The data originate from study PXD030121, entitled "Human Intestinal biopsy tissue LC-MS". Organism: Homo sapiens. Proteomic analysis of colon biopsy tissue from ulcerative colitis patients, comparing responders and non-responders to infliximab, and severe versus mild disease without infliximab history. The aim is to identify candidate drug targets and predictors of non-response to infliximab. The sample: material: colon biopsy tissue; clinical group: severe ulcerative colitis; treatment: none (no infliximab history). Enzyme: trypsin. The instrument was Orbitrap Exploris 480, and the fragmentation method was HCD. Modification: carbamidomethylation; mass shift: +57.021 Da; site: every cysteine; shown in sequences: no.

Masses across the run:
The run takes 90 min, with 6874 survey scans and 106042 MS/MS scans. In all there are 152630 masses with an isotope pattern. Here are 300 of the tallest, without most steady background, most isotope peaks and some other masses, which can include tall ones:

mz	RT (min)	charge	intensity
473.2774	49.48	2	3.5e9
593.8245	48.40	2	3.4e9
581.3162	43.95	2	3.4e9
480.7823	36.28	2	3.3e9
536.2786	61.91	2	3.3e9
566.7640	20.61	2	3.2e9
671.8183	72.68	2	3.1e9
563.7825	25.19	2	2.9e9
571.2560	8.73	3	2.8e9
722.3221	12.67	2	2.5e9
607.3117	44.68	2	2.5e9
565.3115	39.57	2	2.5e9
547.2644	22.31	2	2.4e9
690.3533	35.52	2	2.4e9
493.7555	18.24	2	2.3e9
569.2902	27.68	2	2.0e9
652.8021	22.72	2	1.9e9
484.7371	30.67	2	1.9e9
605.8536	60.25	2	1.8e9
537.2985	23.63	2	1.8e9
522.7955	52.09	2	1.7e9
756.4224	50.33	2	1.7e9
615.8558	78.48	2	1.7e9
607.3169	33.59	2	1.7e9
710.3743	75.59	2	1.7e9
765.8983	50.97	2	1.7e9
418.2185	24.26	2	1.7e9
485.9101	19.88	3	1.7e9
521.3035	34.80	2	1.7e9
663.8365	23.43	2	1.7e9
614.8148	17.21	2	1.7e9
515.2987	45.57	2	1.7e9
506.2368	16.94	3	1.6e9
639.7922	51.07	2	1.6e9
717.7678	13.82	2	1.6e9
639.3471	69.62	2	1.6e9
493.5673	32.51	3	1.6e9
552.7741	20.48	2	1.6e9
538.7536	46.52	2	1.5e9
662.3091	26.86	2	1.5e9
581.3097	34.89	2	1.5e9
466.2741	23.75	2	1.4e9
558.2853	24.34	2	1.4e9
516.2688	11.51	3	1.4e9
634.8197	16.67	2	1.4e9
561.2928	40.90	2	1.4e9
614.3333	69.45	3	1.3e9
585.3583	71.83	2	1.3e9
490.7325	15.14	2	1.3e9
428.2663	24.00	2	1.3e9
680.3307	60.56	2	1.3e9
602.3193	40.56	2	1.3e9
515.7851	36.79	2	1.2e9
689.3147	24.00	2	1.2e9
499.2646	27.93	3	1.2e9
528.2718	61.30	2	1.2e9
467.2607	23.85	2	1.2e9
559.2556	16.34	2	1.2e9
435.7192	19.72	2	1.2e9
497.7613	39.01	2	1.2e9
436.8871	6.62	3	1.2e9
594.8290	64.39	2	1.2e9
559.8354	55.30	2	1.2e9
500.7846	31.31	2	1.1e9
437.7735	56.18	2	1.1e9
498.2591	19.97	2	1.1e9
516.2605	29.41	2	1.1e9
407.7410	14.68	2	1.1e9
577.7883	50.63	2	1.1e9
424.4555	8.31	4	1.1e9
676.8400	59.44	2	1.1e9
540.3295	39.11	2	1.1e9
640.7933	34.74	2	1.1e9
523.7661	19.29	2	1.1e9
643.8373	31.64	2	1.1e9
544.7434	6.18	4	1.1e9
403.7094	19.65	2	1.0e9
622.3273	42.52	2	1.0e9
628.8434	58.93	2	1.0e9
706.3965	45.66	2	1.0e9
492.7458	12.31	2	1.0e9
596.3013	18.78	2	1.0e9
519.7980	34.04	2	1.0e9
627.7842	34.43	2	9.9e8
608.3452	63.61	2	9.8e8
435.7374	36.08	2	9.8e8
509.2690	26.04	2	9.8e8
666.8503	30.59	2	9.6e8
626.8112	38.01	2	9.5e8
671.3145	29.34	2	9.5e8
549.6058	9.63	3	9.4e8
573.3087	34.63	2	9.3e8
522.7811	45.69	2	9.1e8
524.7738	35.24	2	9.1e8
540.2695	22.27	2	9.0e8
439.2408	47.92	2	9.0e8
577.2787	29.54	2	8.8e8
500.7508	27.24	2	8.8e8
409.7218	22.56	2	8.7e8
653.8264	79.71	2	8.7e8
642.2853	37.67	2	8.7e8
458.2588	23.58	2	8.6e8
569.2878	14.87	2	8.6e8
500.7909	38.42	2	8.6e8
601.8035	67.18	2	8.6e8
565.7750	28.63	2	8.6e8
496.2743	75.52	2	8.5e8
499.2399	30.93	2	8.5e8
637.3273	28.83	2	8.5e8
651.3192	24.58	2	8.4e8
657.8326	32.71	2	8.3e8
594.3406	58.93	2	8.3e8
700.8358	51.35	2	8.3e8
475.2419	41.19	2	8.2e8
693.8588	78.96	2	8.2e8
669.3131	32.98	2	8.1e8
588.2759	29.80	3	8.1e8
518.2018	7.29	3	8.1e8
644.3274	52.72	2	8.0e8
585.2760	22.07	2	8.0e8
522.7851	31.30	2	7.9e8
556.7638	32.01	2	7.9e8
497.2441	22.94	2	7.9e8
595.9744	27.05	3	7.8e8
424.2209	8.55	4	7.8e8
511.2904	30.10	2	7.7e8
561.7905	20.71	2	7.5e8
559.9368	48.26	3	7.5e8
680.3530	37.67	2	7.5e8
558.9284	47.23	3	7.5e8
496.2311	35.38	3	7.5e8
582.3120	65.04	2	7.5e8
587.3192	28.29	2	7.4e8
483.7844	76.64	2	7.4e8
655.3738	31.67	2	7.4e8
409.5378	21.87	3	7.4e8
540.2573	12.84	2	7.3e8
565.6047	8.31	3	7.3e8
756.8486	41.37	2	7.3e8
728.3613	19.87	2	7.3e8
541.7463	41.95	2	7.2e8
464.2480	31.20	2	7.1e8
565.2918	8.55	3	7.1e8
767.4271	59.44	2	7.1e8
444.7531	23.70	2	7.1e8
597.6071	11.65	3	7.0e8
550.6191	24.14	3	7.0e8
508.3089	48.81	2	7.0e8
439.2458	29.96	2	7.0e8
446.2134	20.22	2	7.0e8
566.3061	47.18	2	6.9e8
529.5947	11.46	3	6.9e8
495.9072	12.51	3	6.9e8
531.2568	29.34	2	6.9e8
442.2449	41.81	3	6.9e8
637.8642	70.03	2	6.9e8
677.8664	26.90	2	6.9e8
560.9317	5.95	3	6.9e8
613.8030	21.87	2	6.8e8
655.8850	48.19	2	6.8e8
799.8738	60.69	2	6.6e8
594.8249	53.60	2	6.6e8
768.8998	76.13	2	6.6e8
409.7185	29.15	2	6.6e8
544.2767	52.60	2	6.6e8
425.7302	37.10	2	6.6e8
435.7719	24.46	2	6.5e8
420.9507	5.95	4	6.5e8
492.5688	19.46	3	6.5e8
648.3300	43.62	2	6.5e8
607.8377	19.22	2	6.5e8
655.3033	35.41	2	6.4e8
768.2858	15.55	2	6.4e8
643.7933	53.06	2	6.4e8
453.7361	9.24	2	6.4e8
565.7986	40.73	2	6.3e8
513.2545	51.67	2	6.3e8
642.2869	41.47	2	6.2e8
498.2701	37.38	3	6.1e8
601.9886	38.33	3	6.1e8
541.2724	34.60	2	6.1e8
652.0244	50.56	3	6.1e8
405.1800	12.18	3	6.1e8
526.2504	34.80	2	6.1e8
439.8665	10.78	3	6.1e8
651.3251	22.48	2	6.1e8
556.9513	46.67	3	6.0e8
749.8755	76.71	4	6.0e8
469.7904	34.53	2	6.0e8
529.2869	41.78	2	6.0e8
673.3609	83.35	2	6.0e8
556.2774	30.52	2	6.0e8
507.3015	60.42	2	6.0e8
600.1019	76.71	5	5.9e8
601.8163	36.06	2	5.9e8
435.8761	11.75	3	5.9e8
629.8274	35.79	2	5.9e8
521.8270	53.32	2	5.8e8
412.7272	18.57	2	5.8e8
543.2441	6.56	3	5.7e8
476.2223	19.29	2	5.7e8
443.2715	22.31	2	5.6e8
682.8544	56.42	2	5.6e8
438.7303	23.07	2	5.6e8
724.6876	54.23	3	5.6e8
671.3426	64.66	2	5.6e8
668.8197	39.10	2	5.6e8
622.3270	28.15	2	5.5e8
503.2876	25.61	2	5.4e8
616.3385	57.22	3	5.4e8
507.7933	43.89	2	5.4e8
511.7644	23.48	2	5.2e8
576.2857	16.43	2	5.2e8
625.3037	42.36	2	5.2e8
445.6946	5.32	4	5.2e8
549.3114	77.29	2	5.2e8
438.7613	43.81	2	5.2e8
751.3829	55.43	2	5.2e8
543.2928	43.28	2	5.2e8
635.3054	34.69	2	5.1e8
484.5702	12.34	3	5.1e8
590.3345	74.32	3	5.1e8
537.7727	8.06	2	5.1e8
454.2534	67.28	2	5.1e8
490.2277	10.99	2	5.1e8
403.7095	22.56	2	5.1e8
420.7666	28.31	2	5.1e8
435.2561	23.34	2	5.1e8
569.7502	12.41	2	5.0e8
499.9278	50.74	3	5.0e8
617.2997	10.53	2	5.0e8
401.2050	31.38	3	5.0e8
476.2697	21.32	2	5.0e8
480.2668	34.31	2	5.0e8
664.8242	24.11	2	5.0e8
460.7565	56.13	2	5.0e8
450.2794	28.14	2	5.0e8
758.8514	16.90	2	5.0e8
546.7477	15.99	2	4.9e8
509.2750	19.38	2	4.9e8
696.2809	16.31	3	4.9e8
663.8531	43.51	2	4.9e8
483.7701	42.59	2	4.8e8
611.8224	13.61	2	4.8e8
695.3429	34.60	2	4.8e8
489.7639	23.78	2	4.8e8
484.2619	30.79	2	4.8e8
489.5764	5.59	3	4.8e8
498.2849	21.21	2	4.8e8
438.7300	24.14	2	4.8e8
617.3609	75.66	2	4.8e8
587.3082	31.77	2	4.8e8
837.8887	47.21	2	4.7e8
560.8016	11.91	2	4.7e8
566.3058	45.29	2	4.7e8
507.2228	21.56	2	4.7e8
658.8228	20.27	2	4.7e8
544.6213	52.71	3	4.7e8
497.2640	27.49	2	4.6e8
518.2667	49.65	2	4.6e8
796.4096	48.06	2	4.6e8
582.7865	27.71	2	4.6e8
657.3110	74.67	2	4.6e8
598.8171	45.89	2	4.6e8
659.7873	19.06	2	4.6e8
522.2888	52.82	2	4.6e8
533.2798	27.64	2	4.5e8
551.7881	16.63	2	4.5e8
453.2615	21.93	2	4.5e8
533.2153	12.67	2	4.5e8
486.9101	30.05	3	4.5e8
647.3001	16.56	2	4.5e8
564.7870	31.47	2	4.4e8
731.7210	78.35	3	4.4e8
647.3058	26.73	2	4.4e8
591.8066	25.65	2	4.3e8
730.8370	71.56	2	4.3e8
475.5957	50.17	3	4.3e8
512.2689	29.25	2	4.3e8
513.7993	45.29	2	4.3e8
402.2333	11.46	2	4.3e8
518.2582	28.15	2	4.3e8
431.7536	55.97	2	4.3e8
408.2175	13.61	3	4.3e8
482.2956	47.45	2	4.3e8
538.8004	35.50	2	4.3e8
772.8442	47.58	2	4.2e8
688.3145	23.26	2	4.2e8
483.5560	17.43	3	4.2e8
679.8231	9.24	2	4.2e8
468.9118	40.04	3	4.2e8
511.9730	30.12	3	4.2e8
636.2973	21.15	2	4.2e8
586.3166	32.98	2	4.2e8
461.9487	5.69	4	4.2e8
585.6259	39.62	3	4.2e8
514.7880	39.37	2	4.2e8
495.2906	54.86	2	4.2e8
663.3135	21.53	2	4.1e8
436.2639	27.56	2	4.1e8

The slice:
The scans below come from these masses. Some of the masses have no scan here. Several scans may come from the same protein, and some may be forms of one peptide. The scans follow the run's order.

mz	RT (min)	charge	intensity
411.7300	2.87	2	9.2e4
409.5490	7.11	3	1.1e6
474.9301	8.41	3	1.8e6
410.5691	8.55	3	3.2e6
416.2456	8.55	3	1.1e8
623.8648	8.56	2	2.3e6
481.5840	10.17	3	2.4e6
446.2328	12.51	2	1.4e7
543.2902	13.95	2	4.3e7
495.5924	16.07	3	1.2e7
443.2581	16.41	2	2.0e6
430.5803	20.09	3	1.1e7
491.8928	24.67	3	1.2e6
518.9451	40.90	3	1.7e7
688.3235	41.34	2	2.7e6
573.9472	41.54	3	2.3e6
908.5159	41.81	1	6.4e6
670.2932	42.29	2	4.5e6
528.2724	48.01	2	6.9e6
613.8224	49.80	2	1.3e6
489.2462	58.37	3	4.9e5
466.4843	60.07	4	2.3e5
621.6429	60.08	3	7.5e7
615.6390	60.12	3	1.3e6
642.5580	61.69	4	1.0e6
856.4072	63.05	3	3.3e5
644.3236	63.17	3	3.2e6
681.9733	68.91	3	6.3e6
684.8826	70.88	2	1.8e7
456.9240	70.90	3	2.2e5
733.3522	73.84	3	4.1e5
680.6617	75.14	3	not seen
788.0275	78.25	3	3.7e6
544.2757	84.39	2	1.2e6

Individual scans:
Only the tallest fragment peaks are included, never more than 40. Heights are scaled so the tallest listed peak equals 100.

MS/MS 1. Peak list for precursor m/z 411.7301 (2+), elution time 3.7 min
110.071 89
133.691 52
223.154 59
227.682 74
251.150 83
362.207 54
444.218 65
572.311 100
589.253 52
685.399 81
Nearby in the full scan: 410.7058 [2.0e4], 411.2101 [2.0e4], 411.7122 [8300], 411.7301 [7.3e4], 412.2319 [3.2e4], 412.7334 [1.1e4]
Peptide matches:
1. HLKPGDR, probable
Peaks accounted for: imm H 110.071 | a(2)+ 223.154 | b(2)+ 251.150 | y(4)+ 444.218 | y(5)+ 572.311 | y(6)+ 685.399

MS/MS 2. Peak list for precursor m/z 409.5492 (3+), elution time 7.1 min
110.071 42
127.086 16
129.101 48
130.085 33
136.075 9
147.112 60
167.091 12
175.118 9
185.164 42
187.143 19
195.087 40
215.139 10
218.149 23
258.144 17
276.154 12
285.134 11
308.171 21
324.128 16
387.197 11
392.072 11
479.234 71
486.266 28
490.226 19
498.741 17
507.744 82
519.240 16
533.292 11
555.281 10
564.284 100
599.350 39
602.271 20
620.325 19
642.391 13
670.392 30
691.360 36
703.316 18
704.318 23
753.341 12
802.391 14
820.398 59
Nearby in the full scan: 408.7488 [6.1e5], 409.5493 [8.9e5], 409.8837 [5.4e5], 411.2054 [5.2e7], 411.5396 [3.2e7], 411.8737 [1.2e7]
Peptide matches:
1. VLGHEASGTVEK, secure
Peaks accounted for: imm H 110.071 | y(1)-H2O+ 129.101 | y(1)-NH3+ 130.085 | y(1)+ 147.112 | int. GH-CO 167.091 | a(2)+ 185.164 | int. GH 195.087 | y(2)-H2O+ 258.144 | y(2)+ 276.154 | int. LGH 308.171 | int. GHE 324.128 | y(9)++ 479.234 | y(10)-H2O++ 498.741 | y(10)++ 507.744 | y(5)+ 533.292 | y(11)-H2O++ 555.281 | y(11)++ 564.284 | y(6)+ 620.325 | y(7)+ 691.360 | y(8)-H2O+ 802.391 | y(8)+ 820.398

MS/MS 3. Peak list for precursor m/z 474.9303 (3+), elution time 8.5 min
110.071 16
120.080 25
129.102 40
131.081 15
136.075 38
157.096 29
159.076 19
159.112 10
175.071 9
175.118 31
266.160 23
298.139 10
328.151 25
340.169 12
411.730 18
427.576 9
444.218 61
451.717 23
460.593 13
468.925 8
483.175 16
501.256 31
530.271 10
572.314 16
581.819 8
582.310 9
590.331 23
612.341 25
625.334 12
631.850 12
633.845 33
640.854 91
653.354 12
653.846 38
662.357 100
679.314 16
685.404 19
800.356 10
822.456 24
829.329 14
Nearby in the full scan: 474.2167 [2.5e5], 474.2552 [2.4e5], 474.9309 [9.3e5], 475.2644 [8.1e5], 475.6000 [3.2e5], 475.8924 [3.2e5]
Peptide matches:
1. VGSSVK[+43.0058]HLKPGDR, favoured
Peaks accounted for: imm H 110.071 | a(2)+ 129.102 | b(2)+ 157.096 | int. SS 175.071 | y(1)+ 175.118 | y(7)++ 411.730 | y(4)+ 444.218 | precursor-H2O+++ 468.925 | y(5)+ 572.314 | y(10)-NH3++ 581.819 | y(10)++ 590.331 | y(11)-NH3++ 625.334 | y(11)++ 633.845 | y(12)-H2O++ 653.354 | y(12)-NH3++ 653.846 | y(12)++ 662.357 | y(7)+ 822.456

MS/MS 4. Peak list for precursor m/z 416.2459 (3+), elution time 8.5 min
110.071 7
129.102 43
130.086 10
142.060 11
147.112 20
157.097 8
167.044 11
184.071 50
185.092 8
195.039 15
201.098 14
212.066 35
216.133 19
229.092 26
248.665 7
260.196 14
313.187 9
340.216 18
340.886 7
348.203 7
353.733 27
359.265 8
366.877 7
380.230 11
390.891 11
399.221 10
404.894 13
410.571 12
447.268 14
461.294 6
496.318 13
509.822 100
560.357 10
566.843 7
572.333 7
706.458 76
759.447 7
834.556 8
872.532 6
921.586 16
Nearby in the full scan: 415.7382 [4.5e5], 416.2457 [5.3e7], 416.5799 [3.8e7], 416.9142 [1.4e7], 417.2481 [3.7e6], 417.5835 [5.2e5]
Peptide matches:
1. NNPSKPLHVIK, secure
Peaks accounted for: imm H 110.071 | y(1)-H2O+ 129.102 | y(1)-NH3+ 130.086 | y(1)+ 147.112 | int. PS-CO 157.097 | int. PS 185.092 | a(2)+ 201.098 | b(2)-NH3+ 212.066 | int. SK 216.133 | b(2)+ 229.092 | y(4)++ 248.665 | y(2)+ 260.196 | int. PSK 313.187 | y(9)+++ 340.216 | int. PLH 348.203 | y(6)++ 353.733 | y(3)+ 359.265 | precursor-NH3+++ 410.571 | int. PLHV 447.268 | y(8)++ 461.294 | y(4)+ 496.318 | y(9)++ 509.822 | int. PLHVI 560.357 | y(10)++ 566.843 | y(6)+ 706.458 | y(7)+ 834.556 | y(8)+ 921.586

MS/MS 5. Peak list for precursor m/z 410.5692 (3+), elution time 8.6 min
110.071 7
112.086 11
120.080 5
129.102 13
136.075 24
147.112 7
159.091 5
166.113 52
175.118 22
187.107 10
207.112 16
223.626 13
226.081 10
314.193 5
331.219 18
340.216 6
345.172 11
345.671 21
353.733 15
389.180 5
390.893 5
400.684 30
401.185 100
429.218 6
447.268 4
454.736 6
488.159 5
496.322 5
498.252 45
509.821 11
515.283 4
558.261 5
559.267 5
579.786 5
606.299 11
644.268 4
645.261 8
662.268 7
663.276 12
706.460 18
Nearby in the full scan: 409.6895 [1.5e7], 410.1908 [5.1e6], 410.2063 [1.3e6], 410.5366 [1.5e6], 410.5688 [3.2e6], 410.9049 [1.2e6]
Peptide matches:
1. N[-17.0265]NPSKPLHVIK, outside chance
2. NN[-17.0265]PSKPLHVIK, outside chance
Fragments explained for the first candidate: imm H 110.071 | y(1)-H2O+ 129.102 | y(1)+ 147.112 | y(9)+++ 340.216 | y(6)++ 353.733 | y(4)+ 496.322 | y(9)++ 509.821 | y(6)+ 706.460

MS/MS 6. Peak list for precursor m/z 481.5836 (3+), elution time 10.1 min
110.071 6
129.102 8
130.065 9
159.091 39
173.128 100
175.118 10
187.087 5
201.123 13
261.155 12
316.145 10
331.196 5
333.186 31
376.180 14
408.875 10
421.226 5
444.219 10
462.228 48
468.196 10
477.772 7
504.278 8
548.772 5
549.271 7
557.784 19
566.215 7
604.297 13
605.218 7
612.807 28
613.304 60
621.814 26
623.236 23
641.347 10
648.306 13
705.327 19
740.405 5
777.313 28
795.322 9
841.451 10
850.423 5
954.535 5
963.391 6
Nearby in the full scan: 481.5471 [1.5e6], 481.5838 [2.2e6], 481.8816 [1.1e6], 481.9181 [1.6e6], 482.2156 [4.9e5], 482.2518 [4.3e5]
Peptide matches:
1. SIQCLTVHKN[+0.9840]GGK, secure
Peaks accounted for: imm H 110.071 | y(1)-H2O+ 129.102 | a(2)+ 173.128 | b(2)+ 201.123 | y(3)+ 261.155 | y(4)+ 376.180 | y(8)++ 421.226 | y(9)++ 477.772 | y(5)+ 504.278 | y(10)-H2O++ 548.772 | y(10)-NH3++ 549.271 | y(10)++ 557.784 | y(11)-H2O++ 612.807 | y(11)-NH3++ 613.304 | y(11)++ 621.814 | y(7)+ 740.405 | y(8)+ 841.451 | y(9)+ 954.535

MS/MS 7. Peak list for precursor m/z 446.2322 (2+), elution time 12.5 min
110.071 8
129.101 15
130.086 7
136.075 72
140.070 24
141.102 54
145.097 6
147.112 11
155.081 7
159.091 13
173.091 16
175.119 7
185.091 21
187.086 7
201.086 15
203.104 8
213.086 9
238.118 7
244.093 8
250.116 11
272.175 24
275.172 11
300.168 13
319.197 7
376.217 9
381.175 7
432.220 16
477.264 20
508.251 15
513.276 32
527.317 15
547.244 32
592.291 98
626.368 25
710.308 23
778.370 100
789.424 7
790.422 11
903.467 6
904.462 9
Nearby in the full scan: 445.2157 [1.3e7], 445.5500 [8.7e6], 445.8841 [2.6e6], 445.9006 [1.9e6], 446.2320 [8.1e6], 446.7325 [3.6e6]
Peptide matches:
1. IWDTTQK, secure
Peaks accounted for: y(1)-H2O+ 129.101 | y(1)-NH3+ 130.086 | y(1)+ 147.112 | imm W 159.091 | a(2)+ 272.175 | y(2)+ 275.172 | b(2)+ 300.168 | y(3)+ 376.217 | y(6)-NH3++ 381.175 | y(4)+ 477.264 | y(5)+ 592.291 | y(6)+ 778.370
Apparently also in the isolation window: ETAENYLGHTAK, 3+, precursor 445.22. Ions: y(3)+ 319.197 | y(5)+ 513.276 | y(7)+ 789.424 | y(8)+ 903.467

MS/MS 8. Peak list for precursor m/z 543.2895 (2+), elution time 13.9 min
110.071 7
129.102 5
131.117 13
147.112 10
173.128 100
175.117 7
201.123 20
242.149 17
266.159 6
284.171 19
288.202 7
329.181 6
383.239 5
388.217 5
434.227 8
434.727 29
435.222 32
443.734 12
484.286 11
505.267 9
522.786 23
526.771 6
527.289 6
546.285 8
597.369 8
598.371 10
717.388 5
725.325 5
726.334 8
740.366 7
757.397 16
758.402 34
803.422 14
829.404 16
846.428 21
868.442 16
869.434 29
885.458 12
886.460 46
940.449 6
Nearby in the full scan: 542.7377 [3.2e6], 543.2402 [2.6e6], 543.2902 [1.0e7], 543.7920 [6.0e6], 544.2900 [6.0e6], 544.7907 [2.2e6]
Relative to scan 6, this peptide measures about 357.16 Da lighter. The peaks in common include scan 6's b(2)+. Moved by the same mass: scan 6's y(5)+ to 147.112 (y(1)+ here), y(7)+ to 383.239 (y(3)+ here), y(8)+ to 484.286 (y(4)+ here), y(9)+ to 597.369 (y(5)+ here).
Peptide matches:
1. SIQCLTVHK, secure
Peaks accounted for: imm H 110.071 | y(1)-H2O+ 129.102 | y(1)+ 147.112 | a(2)+ 173.128 | b(2)+ 201.123 | int. IQ 242.149 | y(2)-H2O+ 266.159 | y(2)+ 284.171 | b(3)+ 329.181 | y(3)+ 383.239 | y(7)-H2O++ 434.227 | y(4)+ 484.286 | y(5)+ 597.369 | y(6)-NH3+ 740.366 | y(6)+ 757.397 | y(7)+ 885.458

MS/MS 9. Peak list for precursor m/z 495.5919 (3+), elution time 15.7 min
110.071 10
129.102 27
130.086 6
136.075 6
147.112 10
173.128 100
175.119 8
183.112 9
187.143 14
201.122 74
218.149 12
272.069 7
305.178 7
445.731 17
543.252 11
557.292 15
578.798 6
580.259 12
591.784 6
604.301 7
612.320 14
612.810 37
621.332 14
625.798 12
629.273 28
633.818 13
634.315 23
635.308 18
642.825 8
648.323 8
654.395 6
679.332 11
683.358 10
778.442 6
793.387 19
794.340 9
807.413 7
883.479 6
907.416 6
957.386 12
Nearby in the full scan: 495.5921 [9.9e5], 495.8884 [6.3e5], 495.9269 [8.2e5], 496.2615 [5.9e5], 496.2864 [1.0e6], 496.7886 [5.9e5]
Compared with scan 6, the neutral mass is about 42.02 Da heavier. The peaks in common include that scan's b(2)+. Shifted by that mass, divided by the ion's charge: that scan's y(8)+ to 883.479, y(10)++ to 578.798, y(11)++ to 642.825.
Peptide matches:
1. SIQCLTVHK[+43.0058]NGGK, favoured
Peaks accounted for: imm H 110.071 | y(1)-H2O+ 129.102 | y(1)-NH3+ 130.086 | y(1)+ 147.112 | a(2)+ 173.128 | b(2)-H2O+ 183.112 | b(2)+ 201.122 | y(10)++ 578.798 | b(10)-NH3++ 604.301 | b(10)++ 612.810 | y(11)-H2O++ 633.818 | y(11)-NH3++ 634.315 | y(11)++ 642.825 | y(6)+ 683.358 | y(8)+ 883.479

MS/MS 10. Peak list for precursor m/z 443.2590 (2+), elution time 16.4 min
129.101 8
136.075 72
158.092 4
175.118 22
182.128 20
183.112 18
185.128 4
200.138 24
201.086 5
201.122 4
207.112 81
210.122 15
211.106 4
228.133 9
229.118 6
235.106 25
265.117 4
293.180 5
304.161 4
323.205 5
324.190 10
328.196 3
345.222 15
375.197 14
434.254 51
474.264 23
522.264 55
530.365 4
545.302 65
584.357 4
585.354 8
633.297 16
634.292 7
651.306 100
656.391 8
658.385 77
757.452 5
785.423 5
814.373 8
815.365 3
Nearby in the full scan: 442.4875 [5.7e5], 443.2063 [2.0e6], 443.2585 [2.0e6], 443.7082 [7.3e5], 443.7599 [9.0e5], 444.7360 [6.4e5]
Peptide matches:
1. QVIAEAVR, secure
Peaks accounted for: y(1)-NH3+ 158.092 | y(1)+ 175.118 | int. IA 185.128 | a(2)+ 200.138 | int. AE 201.086 | b(2)-H2O+ 210.122 | b(2)-NH3+ 211.106 | b(2)+ 228.133 | b(3)-H2O+ 323.205 | b(3)-NH3+ 324.190 | y(3)-NH3+ 328.196 | y(3)+ 345.222 | precursor-H2O++ 434.254 | y(4)+ 474.264 | y(5)+ 545.302 | y(6)+ 658.385 | y(7)+ 757.452

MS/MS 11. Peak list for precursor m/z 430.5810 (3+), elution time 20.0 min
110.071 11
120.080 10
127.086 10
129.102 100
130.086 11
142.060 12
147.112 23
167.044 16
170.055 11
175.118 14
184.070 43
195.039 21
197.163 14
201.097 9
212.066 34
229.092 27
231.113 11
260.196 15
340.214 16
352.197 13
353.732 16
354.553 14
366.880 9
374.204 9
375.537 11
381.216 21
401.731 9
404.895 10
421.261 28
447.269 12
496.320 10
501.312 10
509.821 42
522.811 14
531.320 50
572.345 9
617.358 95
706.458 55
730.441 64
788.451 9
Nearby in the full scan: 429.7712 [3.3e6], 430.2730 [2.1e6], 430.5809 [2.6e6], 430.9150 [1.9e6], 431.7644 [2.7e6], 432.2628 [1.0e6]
Relative to scan 4, this peptide measures about 43.01 Da heavier. The peaks in common include scan 4's b(2)+, y(1)+, y(2)+, y(4)+, y(6)+ and y(6)++. Shifted by that mass, divided by the ion's charge: scan 4's y(9)++ to 531.320, y(9)+++ to 354.553.
Peptide matches:
1. NNPSK[+43.0058]PLHVIK, probable
Peaks accounted for: imm H 110.071 | y(1)-H2O+ 129.102 | y(1)-NH3+ 130.086 | y(1)+ 147.112 | a(2)+ 201.097 | b(2)-NH3+ 212.066 | b(2)+ 229.092 | y(2)+ 260.196 | y(6)++ 353.732 | y(9)+++ 354.553 | int. PLHV 447.269 | y(4)+ 496.320 | y(9)-NH3++ 522.811 | y(9)++ 531.320 | y(6)+ 706.458

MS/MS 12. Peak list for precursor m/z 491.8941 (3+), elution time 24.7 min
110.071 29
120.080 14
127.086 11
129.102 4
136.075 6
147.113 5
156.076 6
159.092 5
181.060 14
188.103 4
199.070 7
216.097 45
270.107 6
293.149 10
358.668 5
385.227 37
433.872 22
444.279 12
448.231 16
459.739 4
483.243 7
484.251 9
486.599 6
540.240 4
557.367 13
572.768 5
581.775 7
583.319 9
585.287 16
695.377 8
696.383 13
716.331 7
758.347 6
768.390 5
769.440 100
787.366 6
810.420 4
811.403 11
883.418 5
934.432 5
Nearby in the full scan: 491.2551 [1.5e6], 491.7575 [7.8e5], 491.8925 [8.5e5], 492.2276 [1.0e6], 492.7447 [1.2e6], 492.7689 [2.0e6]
Peptide matches:
1. SSHEVFAMHLCR, secure
Peaks accounted for: imm H 110.071 | imm F 120.080 | y(4)++ 293.149 | y(5)++ 358.668 | y(10)+++ 433.872 | y(3)+ 448.231 | b(5)+ 540.240 | y(9)-H2O++ 572.768 | y(9)++ 581.775 | y(4)+ 585.287 | y(5)+ 716.331 | b(7)+ 758.347 | y(6)+ 787.366 | y(7)+ 934.432

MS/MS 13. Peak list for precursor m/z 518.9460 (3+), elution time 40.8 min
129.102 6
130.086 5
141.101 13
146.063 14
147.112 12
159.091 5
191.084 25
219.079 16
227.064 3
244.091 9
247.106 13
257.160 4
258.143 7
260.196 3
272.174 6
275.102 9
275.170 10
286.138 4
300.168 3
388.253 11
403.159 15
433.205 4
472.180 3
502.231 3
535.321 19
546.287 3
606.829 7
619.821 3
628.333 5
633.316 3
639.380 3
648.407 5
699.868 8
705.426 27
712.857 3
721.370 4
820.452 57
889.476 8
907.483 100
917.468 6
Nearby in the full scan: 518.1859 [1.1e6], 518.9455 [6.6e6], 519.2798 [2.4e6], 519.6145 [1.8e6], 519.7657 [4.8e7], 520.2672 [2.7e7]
Peptide matches:
1. IWDTTQK[+43.0058]EHLLK, outside chance
Peaks accounted for: y(1)-H2O+ 129.102 | y(1)-NH3+ 130.086 | y(1)+ 147.112 | imm W 159.091 | y(2)+ 260.196 | a(2)+ 272.174 | b(2)+ 300.168 | y(10)-NH3++ 619.821 | y(10)++ 628.333 | y(5)+ 639.380 | y(11)-NH3++ 712.857 | y(11)++ 721.370

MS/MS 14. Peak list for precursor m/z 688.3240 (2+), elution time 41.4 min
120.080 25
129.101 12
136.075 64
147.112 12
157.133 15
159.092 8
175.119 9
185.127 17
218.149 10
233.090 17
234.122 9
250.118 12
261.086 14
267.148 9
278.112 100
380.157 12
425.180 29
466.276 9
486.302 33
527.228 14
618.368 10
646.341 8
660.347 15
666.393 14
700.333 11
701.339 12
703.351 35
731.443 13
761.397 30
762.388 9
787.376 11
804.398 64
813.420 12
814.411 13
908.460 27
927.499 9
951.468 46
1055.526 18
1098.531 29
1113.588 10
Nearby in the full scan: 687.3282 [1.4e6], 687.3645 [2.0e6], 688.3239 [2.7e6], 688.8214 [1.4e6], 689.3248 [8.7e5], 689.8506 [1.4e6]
Peptide matches:
1. YNFFTGCPK[+43.0058]AK, probable
Peaks accounted for: imm F 120.080 | y(1)-H2O+ 129.101 | imm Y 136.075 | y(1)+ 147.112 | y(2)+ 218.149 | a(2)+ 250.118 | b(2)-NH3+ 261.086 | b(2)+ 278.112 | b(3)+ 425.180 | y(4)+ 486.302 | y(6)+ 703.351 | y(7)-NH3+ 787.376 | y(7)+ 804.398 | y(8)+ 951.468 | y(9)+ 1098.531

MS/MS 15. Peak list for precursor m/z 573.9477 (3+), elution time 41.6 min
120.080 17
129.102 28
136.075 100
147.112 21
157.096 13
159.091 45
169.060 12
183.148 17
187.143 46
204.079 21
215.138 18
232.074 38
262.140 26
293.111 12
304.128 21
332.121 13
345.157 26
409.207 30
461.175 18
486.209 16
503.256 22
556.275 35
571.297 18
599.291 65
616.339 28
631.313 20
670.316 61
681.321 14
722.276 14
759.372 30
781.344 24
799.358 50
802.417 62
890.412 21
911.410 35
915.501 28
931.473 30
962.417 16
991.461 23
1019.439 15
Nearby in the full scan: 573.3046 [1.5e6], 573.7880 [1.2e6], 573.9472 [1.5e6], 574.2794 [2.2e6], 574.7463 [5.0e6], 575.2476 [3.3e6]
Peptide matches:
1. HGFSGIPITETGTMGSK, probable
Peaks accounted for: imm F 120.080 | y(1)-H2O+ 129.102 | y(1)+ 147.112 | b(5)+ 486.209 | a(6)+ 571.297 | b(6)+ 599.291 | y(7)+ 681.321 | y(9)+ 911.410
Apparently also in the isolation window: EGYENFFDK, 2+, precursor 574.75. Ions: y(2)+ 262.140 | y(3)+ 409.207 | y(4)+ 556.275 | y(5)+ 670.316 | y(6)+ 799.358 | y(7)+ 962.417 | y(8)+ 1019.439

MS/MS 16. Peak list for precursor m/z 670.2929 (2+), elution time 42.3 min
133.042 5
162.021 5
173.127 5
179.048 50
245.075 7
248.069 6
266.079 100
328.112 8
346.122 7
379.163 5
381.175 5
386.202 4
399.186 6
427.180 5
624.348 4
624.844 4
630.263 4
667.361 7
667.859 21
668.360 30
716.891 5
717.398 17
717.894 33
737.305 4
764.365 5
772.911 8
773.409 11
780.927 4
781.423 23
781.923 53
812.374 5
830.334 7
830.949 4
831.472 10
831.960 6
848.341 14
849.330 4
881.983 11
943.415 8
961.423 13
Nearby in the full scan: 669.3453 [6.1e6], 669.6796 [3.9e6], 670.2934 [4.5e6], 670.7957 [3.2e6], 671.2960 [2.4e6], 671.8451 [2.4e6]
Peptide matches:
1. MTVDESGQLISC, probable
Peaks accounted for: imm C(cam) 133.042 | y(1)+ 179.048 | y(2)-H2O+ 248.069 | y(2)+ 266.079 | y(3)+ 379.163 | int. SGQL 386.202 | b(8)-H2O+ 830.334 | b(8)+ 848.341 | b(9)-H2O+ 943.415 | b(9)+ 961.423

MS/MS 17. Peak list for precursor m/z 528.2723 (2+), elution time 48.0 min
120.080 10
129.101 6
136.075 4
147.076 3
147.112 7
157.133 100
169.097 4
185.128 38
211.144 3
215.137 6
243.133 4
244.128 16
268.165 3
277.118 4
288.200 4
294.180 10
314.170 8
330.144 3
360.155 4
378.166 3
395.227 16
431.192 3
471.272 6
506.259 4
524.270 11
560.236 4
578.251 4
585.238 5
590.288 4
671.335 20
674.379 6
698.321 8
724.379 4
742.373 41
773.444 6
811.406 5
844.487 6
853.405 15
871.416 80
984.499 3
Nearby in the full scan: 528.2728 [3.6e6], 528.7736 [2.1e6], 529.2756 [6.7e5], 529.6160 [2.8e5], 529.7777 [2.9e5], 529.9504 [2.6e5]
Peptide matches:
1. ALEAFETFK, secure
Peaks accounted for: imm F 120.080 | y(1)-H2O+ 129.101 | y(1)+ 147.112 | a(2)+ 157.133 | b(2)+ 185.128 | int. LE-CO 215.137 | int. LE 243.133 | int. FE 277.118 | y(2)+ 294.180 | b(3)+ 314.170 | int. FET-H2O 360.155 | int. FET 378.166 | y(3)+ 395.227 | y(4)-H2O+ 506.259 | y(4)+ 524.270 | y(5)+ 671.335 | y(6)+ 742.373 | y(7)-H2O+ 853.405 | y(7)+ 871.416 | y(8)+ 984.499

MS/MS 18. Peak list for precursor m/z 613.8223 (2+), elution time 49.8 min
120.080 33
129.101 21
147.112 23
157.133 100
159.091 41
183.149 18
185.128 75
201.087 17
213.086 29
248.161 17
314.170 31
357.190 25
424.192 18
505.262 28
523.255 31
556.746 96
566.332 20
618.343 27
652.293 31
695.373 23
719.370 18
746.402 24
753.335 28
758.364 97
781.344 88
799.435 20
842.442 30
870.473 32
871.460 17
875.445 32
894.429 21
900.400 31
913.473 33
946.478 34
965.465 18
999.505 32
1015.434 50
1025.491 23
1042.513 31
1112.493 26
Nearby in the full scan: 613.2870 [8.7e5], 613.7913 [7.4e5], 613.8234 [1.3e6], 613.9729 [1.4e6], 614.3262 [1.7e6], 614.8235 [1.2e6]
Compared with scan 17, this peptide measures about 171.10 Da heavier. Shared peaks include that scan's b(2)+, b(3)+ and y(1)+. Moved by the same mass: scan 17's y(3)+ to 566.332 (y(4)+ here), y(4)+ to 695.373 (y(5)+ here), y(5)+ to 842.442 (y(6)+ here), y(6)+ to 913.473 (y(7)+ here), y(7)+ to 1042.513 (y(8)+ here).
Peptide matches:
1. ALEAFETFK[+43.0058]K, probable
Peaks accounted for: imm F 120.080 | y(1)-H2O+ 129.101 | y(1)+ 147.112 | a(2)+ 157.133 | b(2)+ 185.128 | b(3)+ 314.170 | y(4)+ 566.332 | y(5)+ 695.373 | y(6)+ 842.442 | y(7)+ 913.473 | y(8)-NH3+ 1025.491 | y(8)+ 1042.513

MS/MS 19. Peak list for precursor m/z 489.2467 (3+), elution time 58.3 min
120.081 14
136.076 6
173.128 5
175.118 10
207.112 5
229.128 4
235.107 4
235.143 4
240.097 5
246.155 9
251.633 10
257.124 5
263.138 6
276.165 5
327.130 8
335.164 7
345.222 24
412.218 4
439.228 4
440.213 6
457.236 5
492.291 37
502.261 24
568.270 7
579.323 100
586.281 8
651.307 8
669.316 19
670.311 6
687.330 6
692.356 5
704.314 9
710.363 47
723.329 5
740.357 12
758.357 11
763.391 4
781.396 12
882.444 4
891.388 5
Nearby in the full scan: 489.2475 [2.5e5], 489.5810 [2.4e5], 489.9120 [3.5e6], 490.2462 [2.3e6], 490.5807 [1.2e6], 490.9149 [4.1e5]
Peptide matches:
1. VYVWTLSDPETR, favoured
Peaks accounted for: imm Y 136.076 | y(1)+ 175.118 | a(2)+ 235.143 | y(4)++ 251.633 | b(2)+ 263.138 | y(2)+ 276.165 | y(4)+ 502.261 | y(6)+ 704.314

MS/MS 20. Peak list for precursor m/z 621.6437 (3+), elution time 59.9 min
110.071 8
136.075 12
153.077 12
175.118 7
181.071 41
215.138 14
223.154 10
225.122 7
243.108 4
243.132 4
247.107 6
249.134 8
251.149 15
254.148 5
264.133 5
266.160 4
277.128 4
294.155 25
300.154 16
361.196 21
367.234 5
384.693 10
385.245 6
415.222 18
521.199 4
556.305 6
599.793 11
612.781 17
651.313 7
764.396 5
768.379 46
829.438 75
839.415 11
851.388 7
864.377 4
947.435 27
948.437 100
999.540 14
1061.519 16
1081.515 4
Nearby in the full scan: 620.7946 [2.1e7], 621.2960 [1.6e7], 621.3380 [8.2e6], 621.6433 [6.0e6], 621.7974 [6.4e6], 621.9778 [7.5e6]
Peptide matches:
1. QYYTLLNQAPDMLHR, probable
Peaks accounted for: imm H 110.071 | imm Y 136.075 | y(1)+ 175.118 | a(2)+ 264.133 | y(6)++ 384.693 | y(4)+ 556.305 | b(5)-H2O+ 651.313 | b(6)-H2O+ 764.396 | y(6)+ 768.379 | y(7)+ 839.415 | y(9)+ 1081.515

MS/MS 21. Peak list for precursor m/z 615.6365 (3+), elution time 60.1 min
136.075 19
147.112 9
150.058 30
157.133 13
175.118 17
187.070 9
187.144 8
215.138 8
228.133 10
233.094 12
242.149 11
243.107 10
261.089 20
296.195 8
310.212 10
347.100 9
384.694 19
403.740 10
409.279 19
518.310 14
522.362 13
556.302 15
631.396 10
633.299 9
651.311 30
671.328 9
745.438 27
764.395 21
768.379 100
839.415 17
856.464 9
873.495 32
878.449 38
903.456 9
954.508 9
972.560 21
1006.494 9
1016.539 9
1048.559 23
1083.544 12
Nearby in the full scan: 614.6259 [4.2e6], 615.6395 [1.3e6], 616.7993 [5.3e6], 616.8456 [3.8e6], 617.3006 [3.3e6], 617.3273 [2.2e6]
Compared with scan 20, the neutral mass is about 18.02 Da lighter. The peaks in common include that scan's y(1)+, y(4)+, y(6)+, y(6)++ and y(7)+.
Peptide matches:
1. QYYT[-18.0106]LLNQAPDMLHR, favoured
Peaks accounted for: imm Y 136.075 | y(1)+ 175.118 | int. LN 228.133 | int. NQ 243.107 | int. T[-18.0106]LL 310.212 | y(6)++ 384.694 | y(4)+ 556.302 | b(5)-H2O+ 633.299 | b(5)+ 651.311 | y(5)+ 671.328 | b(6)+ 764.395 | y(6)+ 768.379 | y(7)+ 839.415 | b(8)+ 1006.494

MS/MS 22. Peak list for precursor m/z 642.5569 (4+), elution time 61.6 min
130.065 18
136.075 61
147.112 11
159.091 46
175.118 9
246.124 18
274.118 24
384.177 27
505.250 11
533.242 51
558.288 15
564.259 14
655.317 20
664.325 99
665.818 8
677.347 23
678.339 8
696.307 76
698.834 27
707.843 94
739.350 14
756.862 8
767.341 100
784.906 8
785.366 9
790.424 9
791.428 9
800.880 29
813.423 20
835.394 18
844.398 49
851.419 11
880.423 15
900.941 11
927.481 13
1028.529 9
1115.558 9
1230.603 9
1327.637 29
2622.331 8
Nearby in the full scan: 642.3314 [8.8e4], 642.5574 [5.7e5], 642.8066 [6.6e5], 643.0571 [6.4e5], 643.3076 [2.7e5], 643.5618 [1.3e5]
Peptide matches:
1. AHD[-18.0106]GGIYAISWSPDSTHLLSASGDK, favoured
Peaks accounted for: imm Y 136.075 | y(1)+ 147.112 | imm W 159.091 | y(6)-NH3++ 274.118 | b(8)++ 384.177 | a(6)+ 505.250 | b(6)+ 533.242 | y(11)++ 558.288 | y(6)+ 564.259 | y(13)-H2O++ 655.317 | y(13)++ 664.325 | y(7)+ 677.347 | b(7)+ 696.307 | y(14)-H2O++ 698.834 | y(14)++ 707.843 | a(8)+ 739.350 | b(8)+ 767.341 | y(8)+ 790.424 | y(8)+ 13C 791.428 | y(15)++ 800.880 | y(16)-H2O++ 835.394 | y(16)++ 844.398 | b(9)+ 880.423 | y(17)++ 900.941 | y(9)+ 927.481 | y(10)+ 1028.529 | y(11)+ 1115.558 | y(12)+ 1230.603 | y(13)+ 1327.637

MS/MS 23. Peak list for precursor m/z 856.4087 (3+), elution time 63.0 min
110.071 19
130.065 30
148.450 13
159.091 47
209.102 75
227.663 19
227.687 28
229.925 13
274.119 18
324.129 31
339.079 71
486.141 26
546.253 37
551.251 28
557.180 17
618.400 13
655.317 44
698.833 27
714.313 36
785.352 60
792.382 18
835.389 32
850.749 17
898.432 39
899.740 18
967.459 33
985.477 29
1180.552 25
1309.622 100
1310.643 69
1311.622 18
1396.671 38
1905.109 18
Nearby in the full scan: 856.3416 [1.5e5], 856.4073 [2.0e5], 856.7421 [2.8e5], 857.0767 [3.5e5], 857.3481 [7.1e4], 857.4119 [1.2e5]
Peptide matches:
1. AHDGGIYAISWSPDSTHLLSASGD[-18.0106]K, outside chance
2. AHDGGIYAISWSPDSTHLLSAS[-18.0106]GDK, outside chance
3. AHDGGIYAISWSPDSTHLLS[-18.0106]ASGDK, outside chance
Fragments explained for the first candidate: imm H 110.071 | imm W 159.091 | b(2)+ 209.102 | int. SW 274.119 | b(3)+ 324.129 | y(6)+ 546.253 | b(6)+ 551.251 | y(13)++ 655.317 | y(14)++ 698.833 | b(7)+ 714.313 | b(8)+ 785.352 | y(16)++ 835.389 | precursor-NH3+++ 850.749 | b(9)+ 898.432 | b(10)-H2O+ 967.459 | b(10)+ 985.477 | y(13)+ 1309.622 | y(14)+ 1396.671

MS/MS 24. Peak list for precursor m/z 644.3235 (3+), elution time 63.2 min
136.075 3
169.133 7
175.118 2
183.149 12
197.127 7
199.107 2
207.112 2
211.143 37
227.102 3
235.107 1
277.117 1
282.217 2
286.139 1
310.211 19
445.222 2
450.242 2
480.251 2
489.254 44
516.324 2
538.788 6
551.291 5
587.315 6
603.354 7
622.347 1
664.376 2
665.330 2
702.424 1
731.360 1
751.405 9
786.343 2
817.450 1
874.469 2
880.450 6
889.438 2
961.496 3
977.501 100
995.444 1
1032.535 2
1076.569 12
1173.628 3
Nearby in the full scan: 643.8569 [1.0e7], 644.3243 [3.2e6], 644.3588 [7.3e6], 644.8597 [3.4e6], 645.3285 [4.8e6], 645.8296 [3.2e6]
Peptide matches:
1. YAPSGFYIASGDVSGK[+43.0058]LR, uncertain
Peaks accounted for: imm Y 136.075 | y(1)+ 175.118 | a(2)+ 207.112 | b(2)+ 235.107 | y(4)+ 516.324 | y(5)+ 603.354 | y(6)+ 702.424 | b(7)+ 786.343 | y(7)+ 817.450 | y(8)+ 874.469 | y(9)+ 961.496 | y(10)+ 1032.535

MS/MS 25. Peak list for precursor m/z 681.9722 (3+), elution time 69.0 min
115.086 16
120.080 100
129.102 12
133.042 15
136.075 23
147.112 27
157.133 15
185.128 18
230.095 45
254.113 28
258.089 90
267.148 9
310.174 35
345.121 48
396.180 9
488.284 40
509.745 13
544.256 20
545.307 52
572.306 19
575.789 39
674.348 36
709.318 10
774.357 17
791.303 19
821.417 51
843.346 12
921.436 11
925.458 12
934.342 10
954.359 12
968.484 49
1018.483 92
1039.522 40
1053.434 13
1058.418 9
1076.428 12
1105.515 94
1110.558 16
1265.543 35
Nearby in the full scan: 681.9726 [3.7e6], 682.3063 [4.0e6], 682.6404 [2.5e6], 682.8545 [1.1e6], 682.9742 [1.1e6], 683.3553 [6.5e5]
Peptide matches:
1. LATGSDDNCAAFFEGPPFK, secure
Peaks accounted for: imm F 120.080 | y(1)-H2O+ 129.102 | imm C(cam) 133.042 | y(1)+ 147.112 | a(2)+ 157.133 | b(2)+ 185.128 | y(4)+ 488.284 | y(5)+ 545.307 | y(6)+ 674.348 | y(7)+ 821.417 | y(8)+ 968.484 | y(9)+ 1039.522 | b(11)-H2O+ 1058.418 | b(11)+ 1076.428 | y(10)+ 1110.558

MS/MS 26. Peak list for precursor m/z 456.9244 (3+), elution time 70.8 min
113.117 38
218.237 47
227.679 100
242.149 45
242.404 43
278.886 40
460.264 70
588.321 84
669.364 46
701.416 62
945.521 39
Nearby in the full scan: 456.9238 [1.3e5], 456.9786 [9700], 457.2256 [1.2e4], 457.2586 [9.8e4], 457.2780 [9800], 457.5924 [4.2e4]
Peptide matches:
1. IQPDTIIQVWR, probable
Peaks accounted for: b(2)+ 242.149 | y(3)+ 460.264 | y(4)+ 588.321 | y(5)+ 701.416

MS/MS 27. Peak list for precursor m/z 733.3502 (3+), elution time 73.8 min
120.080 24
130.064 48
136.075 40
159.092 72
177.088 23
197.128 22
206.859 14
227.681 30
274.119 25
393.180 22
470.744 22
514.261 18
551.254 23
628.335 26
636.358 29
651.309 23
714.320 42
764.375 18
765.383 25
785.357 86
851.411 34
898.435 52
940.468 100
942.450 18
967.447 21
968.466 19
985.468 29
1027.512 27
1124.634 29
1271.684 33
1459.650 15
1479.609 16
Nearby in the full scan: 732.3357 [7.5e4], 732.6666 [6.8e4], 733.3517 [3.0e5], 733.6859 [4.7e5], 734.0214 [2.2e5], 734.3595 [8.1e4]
Peptide matches:
1. AHDGGIYAISWSPDSTHLLSA, probable
Peaks accounted for: imm Y 136.075 | imm W 159.092 | y(2)+ 177.088 | int. SW 274.119 | b(8)++ 393.180 | y(9)++ 470.744 | y(10)++ 514.261 | b(6)+ 551.254 | int. PDSTHL 651.309 | b(7)+ 714.320 | b(8)+ 785.357 | b(9)+ 898.435 | y(9)+ 940.468 | b(10)-H2O+ 967.447 | b(10)+ 985.468 | y(10)+ 1027.512

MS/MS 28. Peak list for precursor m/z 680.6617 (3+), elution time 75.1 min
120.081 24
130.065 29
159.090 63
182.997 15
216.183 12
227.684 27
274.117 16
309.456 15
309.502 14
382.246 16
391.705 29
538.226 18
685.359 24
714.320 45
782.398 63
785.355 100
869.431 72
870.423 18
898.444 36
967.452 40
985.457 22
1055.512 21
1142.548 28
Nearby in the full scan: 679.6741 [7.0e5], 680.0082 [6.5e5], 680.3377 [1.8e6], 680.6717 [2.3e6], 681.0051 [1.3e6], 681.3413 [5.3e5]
Compared with scan 27, the neutral mass is about 158.07 Da lighter. Recurring here: that scan's b(7)+, b(8)+, b(9)+ and b(10)+. Shifted by that mass, divided by the ion's charge: scan 27's y(9)+ to 782.398 (y(7)+ here), y(9)++ to 391.705 (y(7)++ here), y(10)+ to 869.431 (y(8)+ here).
Peptide matches:
1. AHDGGIYAISWSPDSTHLL, probable
Peaks accounted for: imm W 159.090 | int. SW 274.117 | y(3)+ 382.246 | y(7)++ 391.705 | int. PDSTH 538.226 | y(6)+ 685.359 | b(7)+ 714.320 | y(7)+ 782.398 | b(8)+ 785.355 | y(8)+ 869.431 | b(9)+ 898.444 | b(10)-H2O+ 967.452 | b(10)+ 985.457 | y(9)+ 1055.512 | y(10)+ 1142.548

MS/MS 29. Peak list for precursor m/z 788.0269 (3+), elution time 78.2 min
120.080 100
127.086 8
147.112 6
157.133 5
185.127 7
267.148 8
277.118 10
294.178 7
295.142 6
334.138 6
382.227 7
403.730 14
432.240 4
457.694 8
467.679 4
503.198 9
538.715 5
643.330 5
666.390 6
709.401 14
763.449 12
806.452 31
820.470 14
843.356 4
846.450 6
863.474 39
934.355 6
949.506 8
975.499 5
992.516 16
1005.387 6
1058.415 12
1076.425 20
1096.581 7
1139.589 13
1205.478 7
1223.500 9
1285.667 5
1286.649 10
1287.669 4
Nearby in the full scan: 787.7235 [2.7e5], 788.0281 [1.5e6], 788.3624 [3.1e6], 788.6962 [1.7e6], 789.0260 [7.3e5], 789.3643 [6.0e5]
Against scan 25, the neutral mass is about 318.16 Da heavier. The peaks in common include scan 25's b(2)+, b(11)+ and y(1)+. Shifted by that mass: scan 25's y(4)+ to 806.452 (y(6)+ here), y(5)+ to 863.474 (y(7)+ here), y(6)+ to 992.516 (y(8)+ here), y(7)+ to 1139.589 (y(9)+ here), y(8)+ to 1286.649 (y(10)+ here).
Peptide matches:
1. LATGSDDNCAAFFEGPPFK[+43.0058]FK, probable
Peaks accounted for: imm F 120.080 | y(1)+ 147.112 | a(2)+ 157.133 | b(2)+ 185.127 | int. FF-CO 267.148 | int. FE 277.118 | y(2)+ 294.178 | int. FF 295.142 | int. FEG 334.138 | y(6)++ 403.730 | y(7)++ 432.240 | y(5)+ 709.401 | y(6)+ 806.452 | y(7)-NH3+ 846.450 | y(7)+ 863.474 | b(9)+ 934.355 | y(8)+ 992.516 | b(10)+ 1005.387 | b(11)-H2O+ 1058.415 | b(11)+ 1076.425 | y(9)+ 1139.589 | b(12)-H2O+ 1205.478 | b(12)+ 1223.500 | y(10)+ 1286.649

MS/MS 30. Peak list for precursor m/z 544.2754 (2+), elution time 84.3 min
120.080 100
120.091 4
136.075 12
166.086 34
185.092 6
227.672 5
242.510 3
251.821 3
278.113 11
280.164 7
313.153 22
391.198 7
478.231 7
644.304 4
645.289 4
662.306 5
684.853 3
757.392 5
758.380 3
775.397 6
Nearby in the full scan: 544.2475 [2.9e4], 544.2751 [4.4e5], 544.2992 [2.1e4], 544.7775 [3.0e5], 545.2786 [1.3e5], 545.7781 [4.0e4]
Peptide matches:
1. YNLSPSIFF, secure
Peaks accounted for: imm F 120.080 | imm Y 136.075 | y(1)+ 166.086 | int. SP 185.092 | b(2)+ 278.113 | y(2)+ 313.153 | b(3)+ 391.198 | b(4)+ 478.231 | b(6)-H2O+ 644.304 | b(6)-NH3+ 645.289 | b(6)+ 662.306 | b(7)-H2O+ 757.392 | b(7)-NH3+ 758.380 | b(7)+ 775.397

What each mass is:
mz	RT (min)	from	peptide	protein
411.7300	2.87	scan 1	HLKPGDR	SORD
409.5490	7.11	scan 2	VLGHEASGTVEK	SORD
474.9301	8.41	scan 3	VGSSVK[+43.0058]HLKPGDR (uncertain)	SORD, if the peptide is right
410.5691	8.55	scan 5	N[-17.0265]NPSKPLHVIK (only a guess)	WDR1, if the peptide is right
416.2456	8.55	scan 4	NNPSKPLHVIK	WDR1
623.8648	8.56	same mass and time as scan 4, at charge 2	NNPSKPLHVIK	WDR1
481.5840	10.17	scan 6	SIQCLTVHKN[+0.9840]GGK	WDR1
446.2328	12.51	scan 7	IWDTTQK	WDR1
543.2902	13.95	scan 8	SIQCLTVHK	WDR1
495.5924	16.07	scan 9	SIQCLTVHK[+43.0058]NGGK (uncertain)	WDR1, if the peptide is right
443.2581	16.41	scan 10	QVIAEAVR	CCT7
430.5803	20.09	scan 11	NNPSK[+43.0058]PLHVIK	WDR1
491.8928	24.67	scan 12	SSHEVFAMHLCR	ACY3
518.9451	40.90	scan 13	IWDTTQK[+43.0058]EHLLK (only a guess)	WDR1, if the peptide is right
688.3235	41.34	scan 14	YNFFTGCPK[+43.0058]AK	CCT7
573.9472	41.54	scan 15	HGFSGIPITETGTMGSK	IMPDH1
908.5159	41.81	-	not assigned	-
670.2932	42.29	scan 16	MTVDESGQLISC	WDR1
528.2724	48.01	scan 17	ALEAFETFK	SORD
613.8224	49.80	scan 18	ALEAFETFK[+43.0058]K	SORD
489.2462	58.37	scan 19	VYVWTLSDPETR (uncertain)	WDR1, if the peptide is right
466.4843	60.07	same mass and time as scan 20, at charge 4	QYYTLLNQAPDMLHR	G3BP1
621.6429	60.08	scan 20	QYYTLLNQAPDMLHR	G3BP1
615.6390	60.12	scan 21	QYYT[-18.0106]LLNQAPDMLHR (uncertain)	G3BP1, if the peptide is right
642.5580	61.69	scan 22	AHD[-18.0106]GGIYAISWSPDSTHLLSASGDK (uncertain)	WDR1, if the peptide is right
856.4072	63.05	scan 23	AHDGGIYAISWSPDSTHLLSASGD[-18.0106]K (only a guess)	WDR1, if the peptide is right
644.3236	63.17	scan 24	YAPSGFYIASGDVSGK[+43.0058]LR (only a guess)	WDR1, if the peptide is right
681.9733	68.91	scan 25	LATGSDDNCAAFFEGPPFK	WDR1
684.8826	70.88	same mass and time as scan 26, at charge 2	IQPDTIIQVWR	HEXA
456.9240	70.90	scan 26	IQPDTIIQVWR	HEXA
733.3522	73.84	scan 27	AHDGGIYAISWSPDSTHLLSA	WDR1
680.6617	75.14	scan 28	AHDGGIYAISWSPDSTHLL	WDR1
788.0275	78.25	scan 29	LATGSDDNCAAFFEGPPFK[+43.0058]FK	WDR1
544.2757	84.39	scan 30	YNLSPSIFF	SORD

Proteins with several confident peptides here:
- Scans 1, 2, 17, 18 and 30: 5 peptides of Sorbitol dehydrogenase (SORD, Q00796). These scans cover residues 67-78, 85-91, 111-119 and 331-340 of its 357 residues. Scan 3 may belong here too.
- Scans 4, 6, 7, 8, 11, 16, 25, 27, 28 and 29: 9 peptides of WD repeat-containing protein 1 (WDR1, O75083). These scans cover residues 84-90, 162-182, 232-252, 307-317, 322-334 and 371-382 of its 606 residues. Scans 5, 9, 13, 19, 22, 23 and 24 may belong here too.
- Scans 10 and 14: 2 peptides of T-complex protein 1 subunit eta (CCT7, Q99832). These scans cover residues 30-37 and 358-368 of its 543 residues.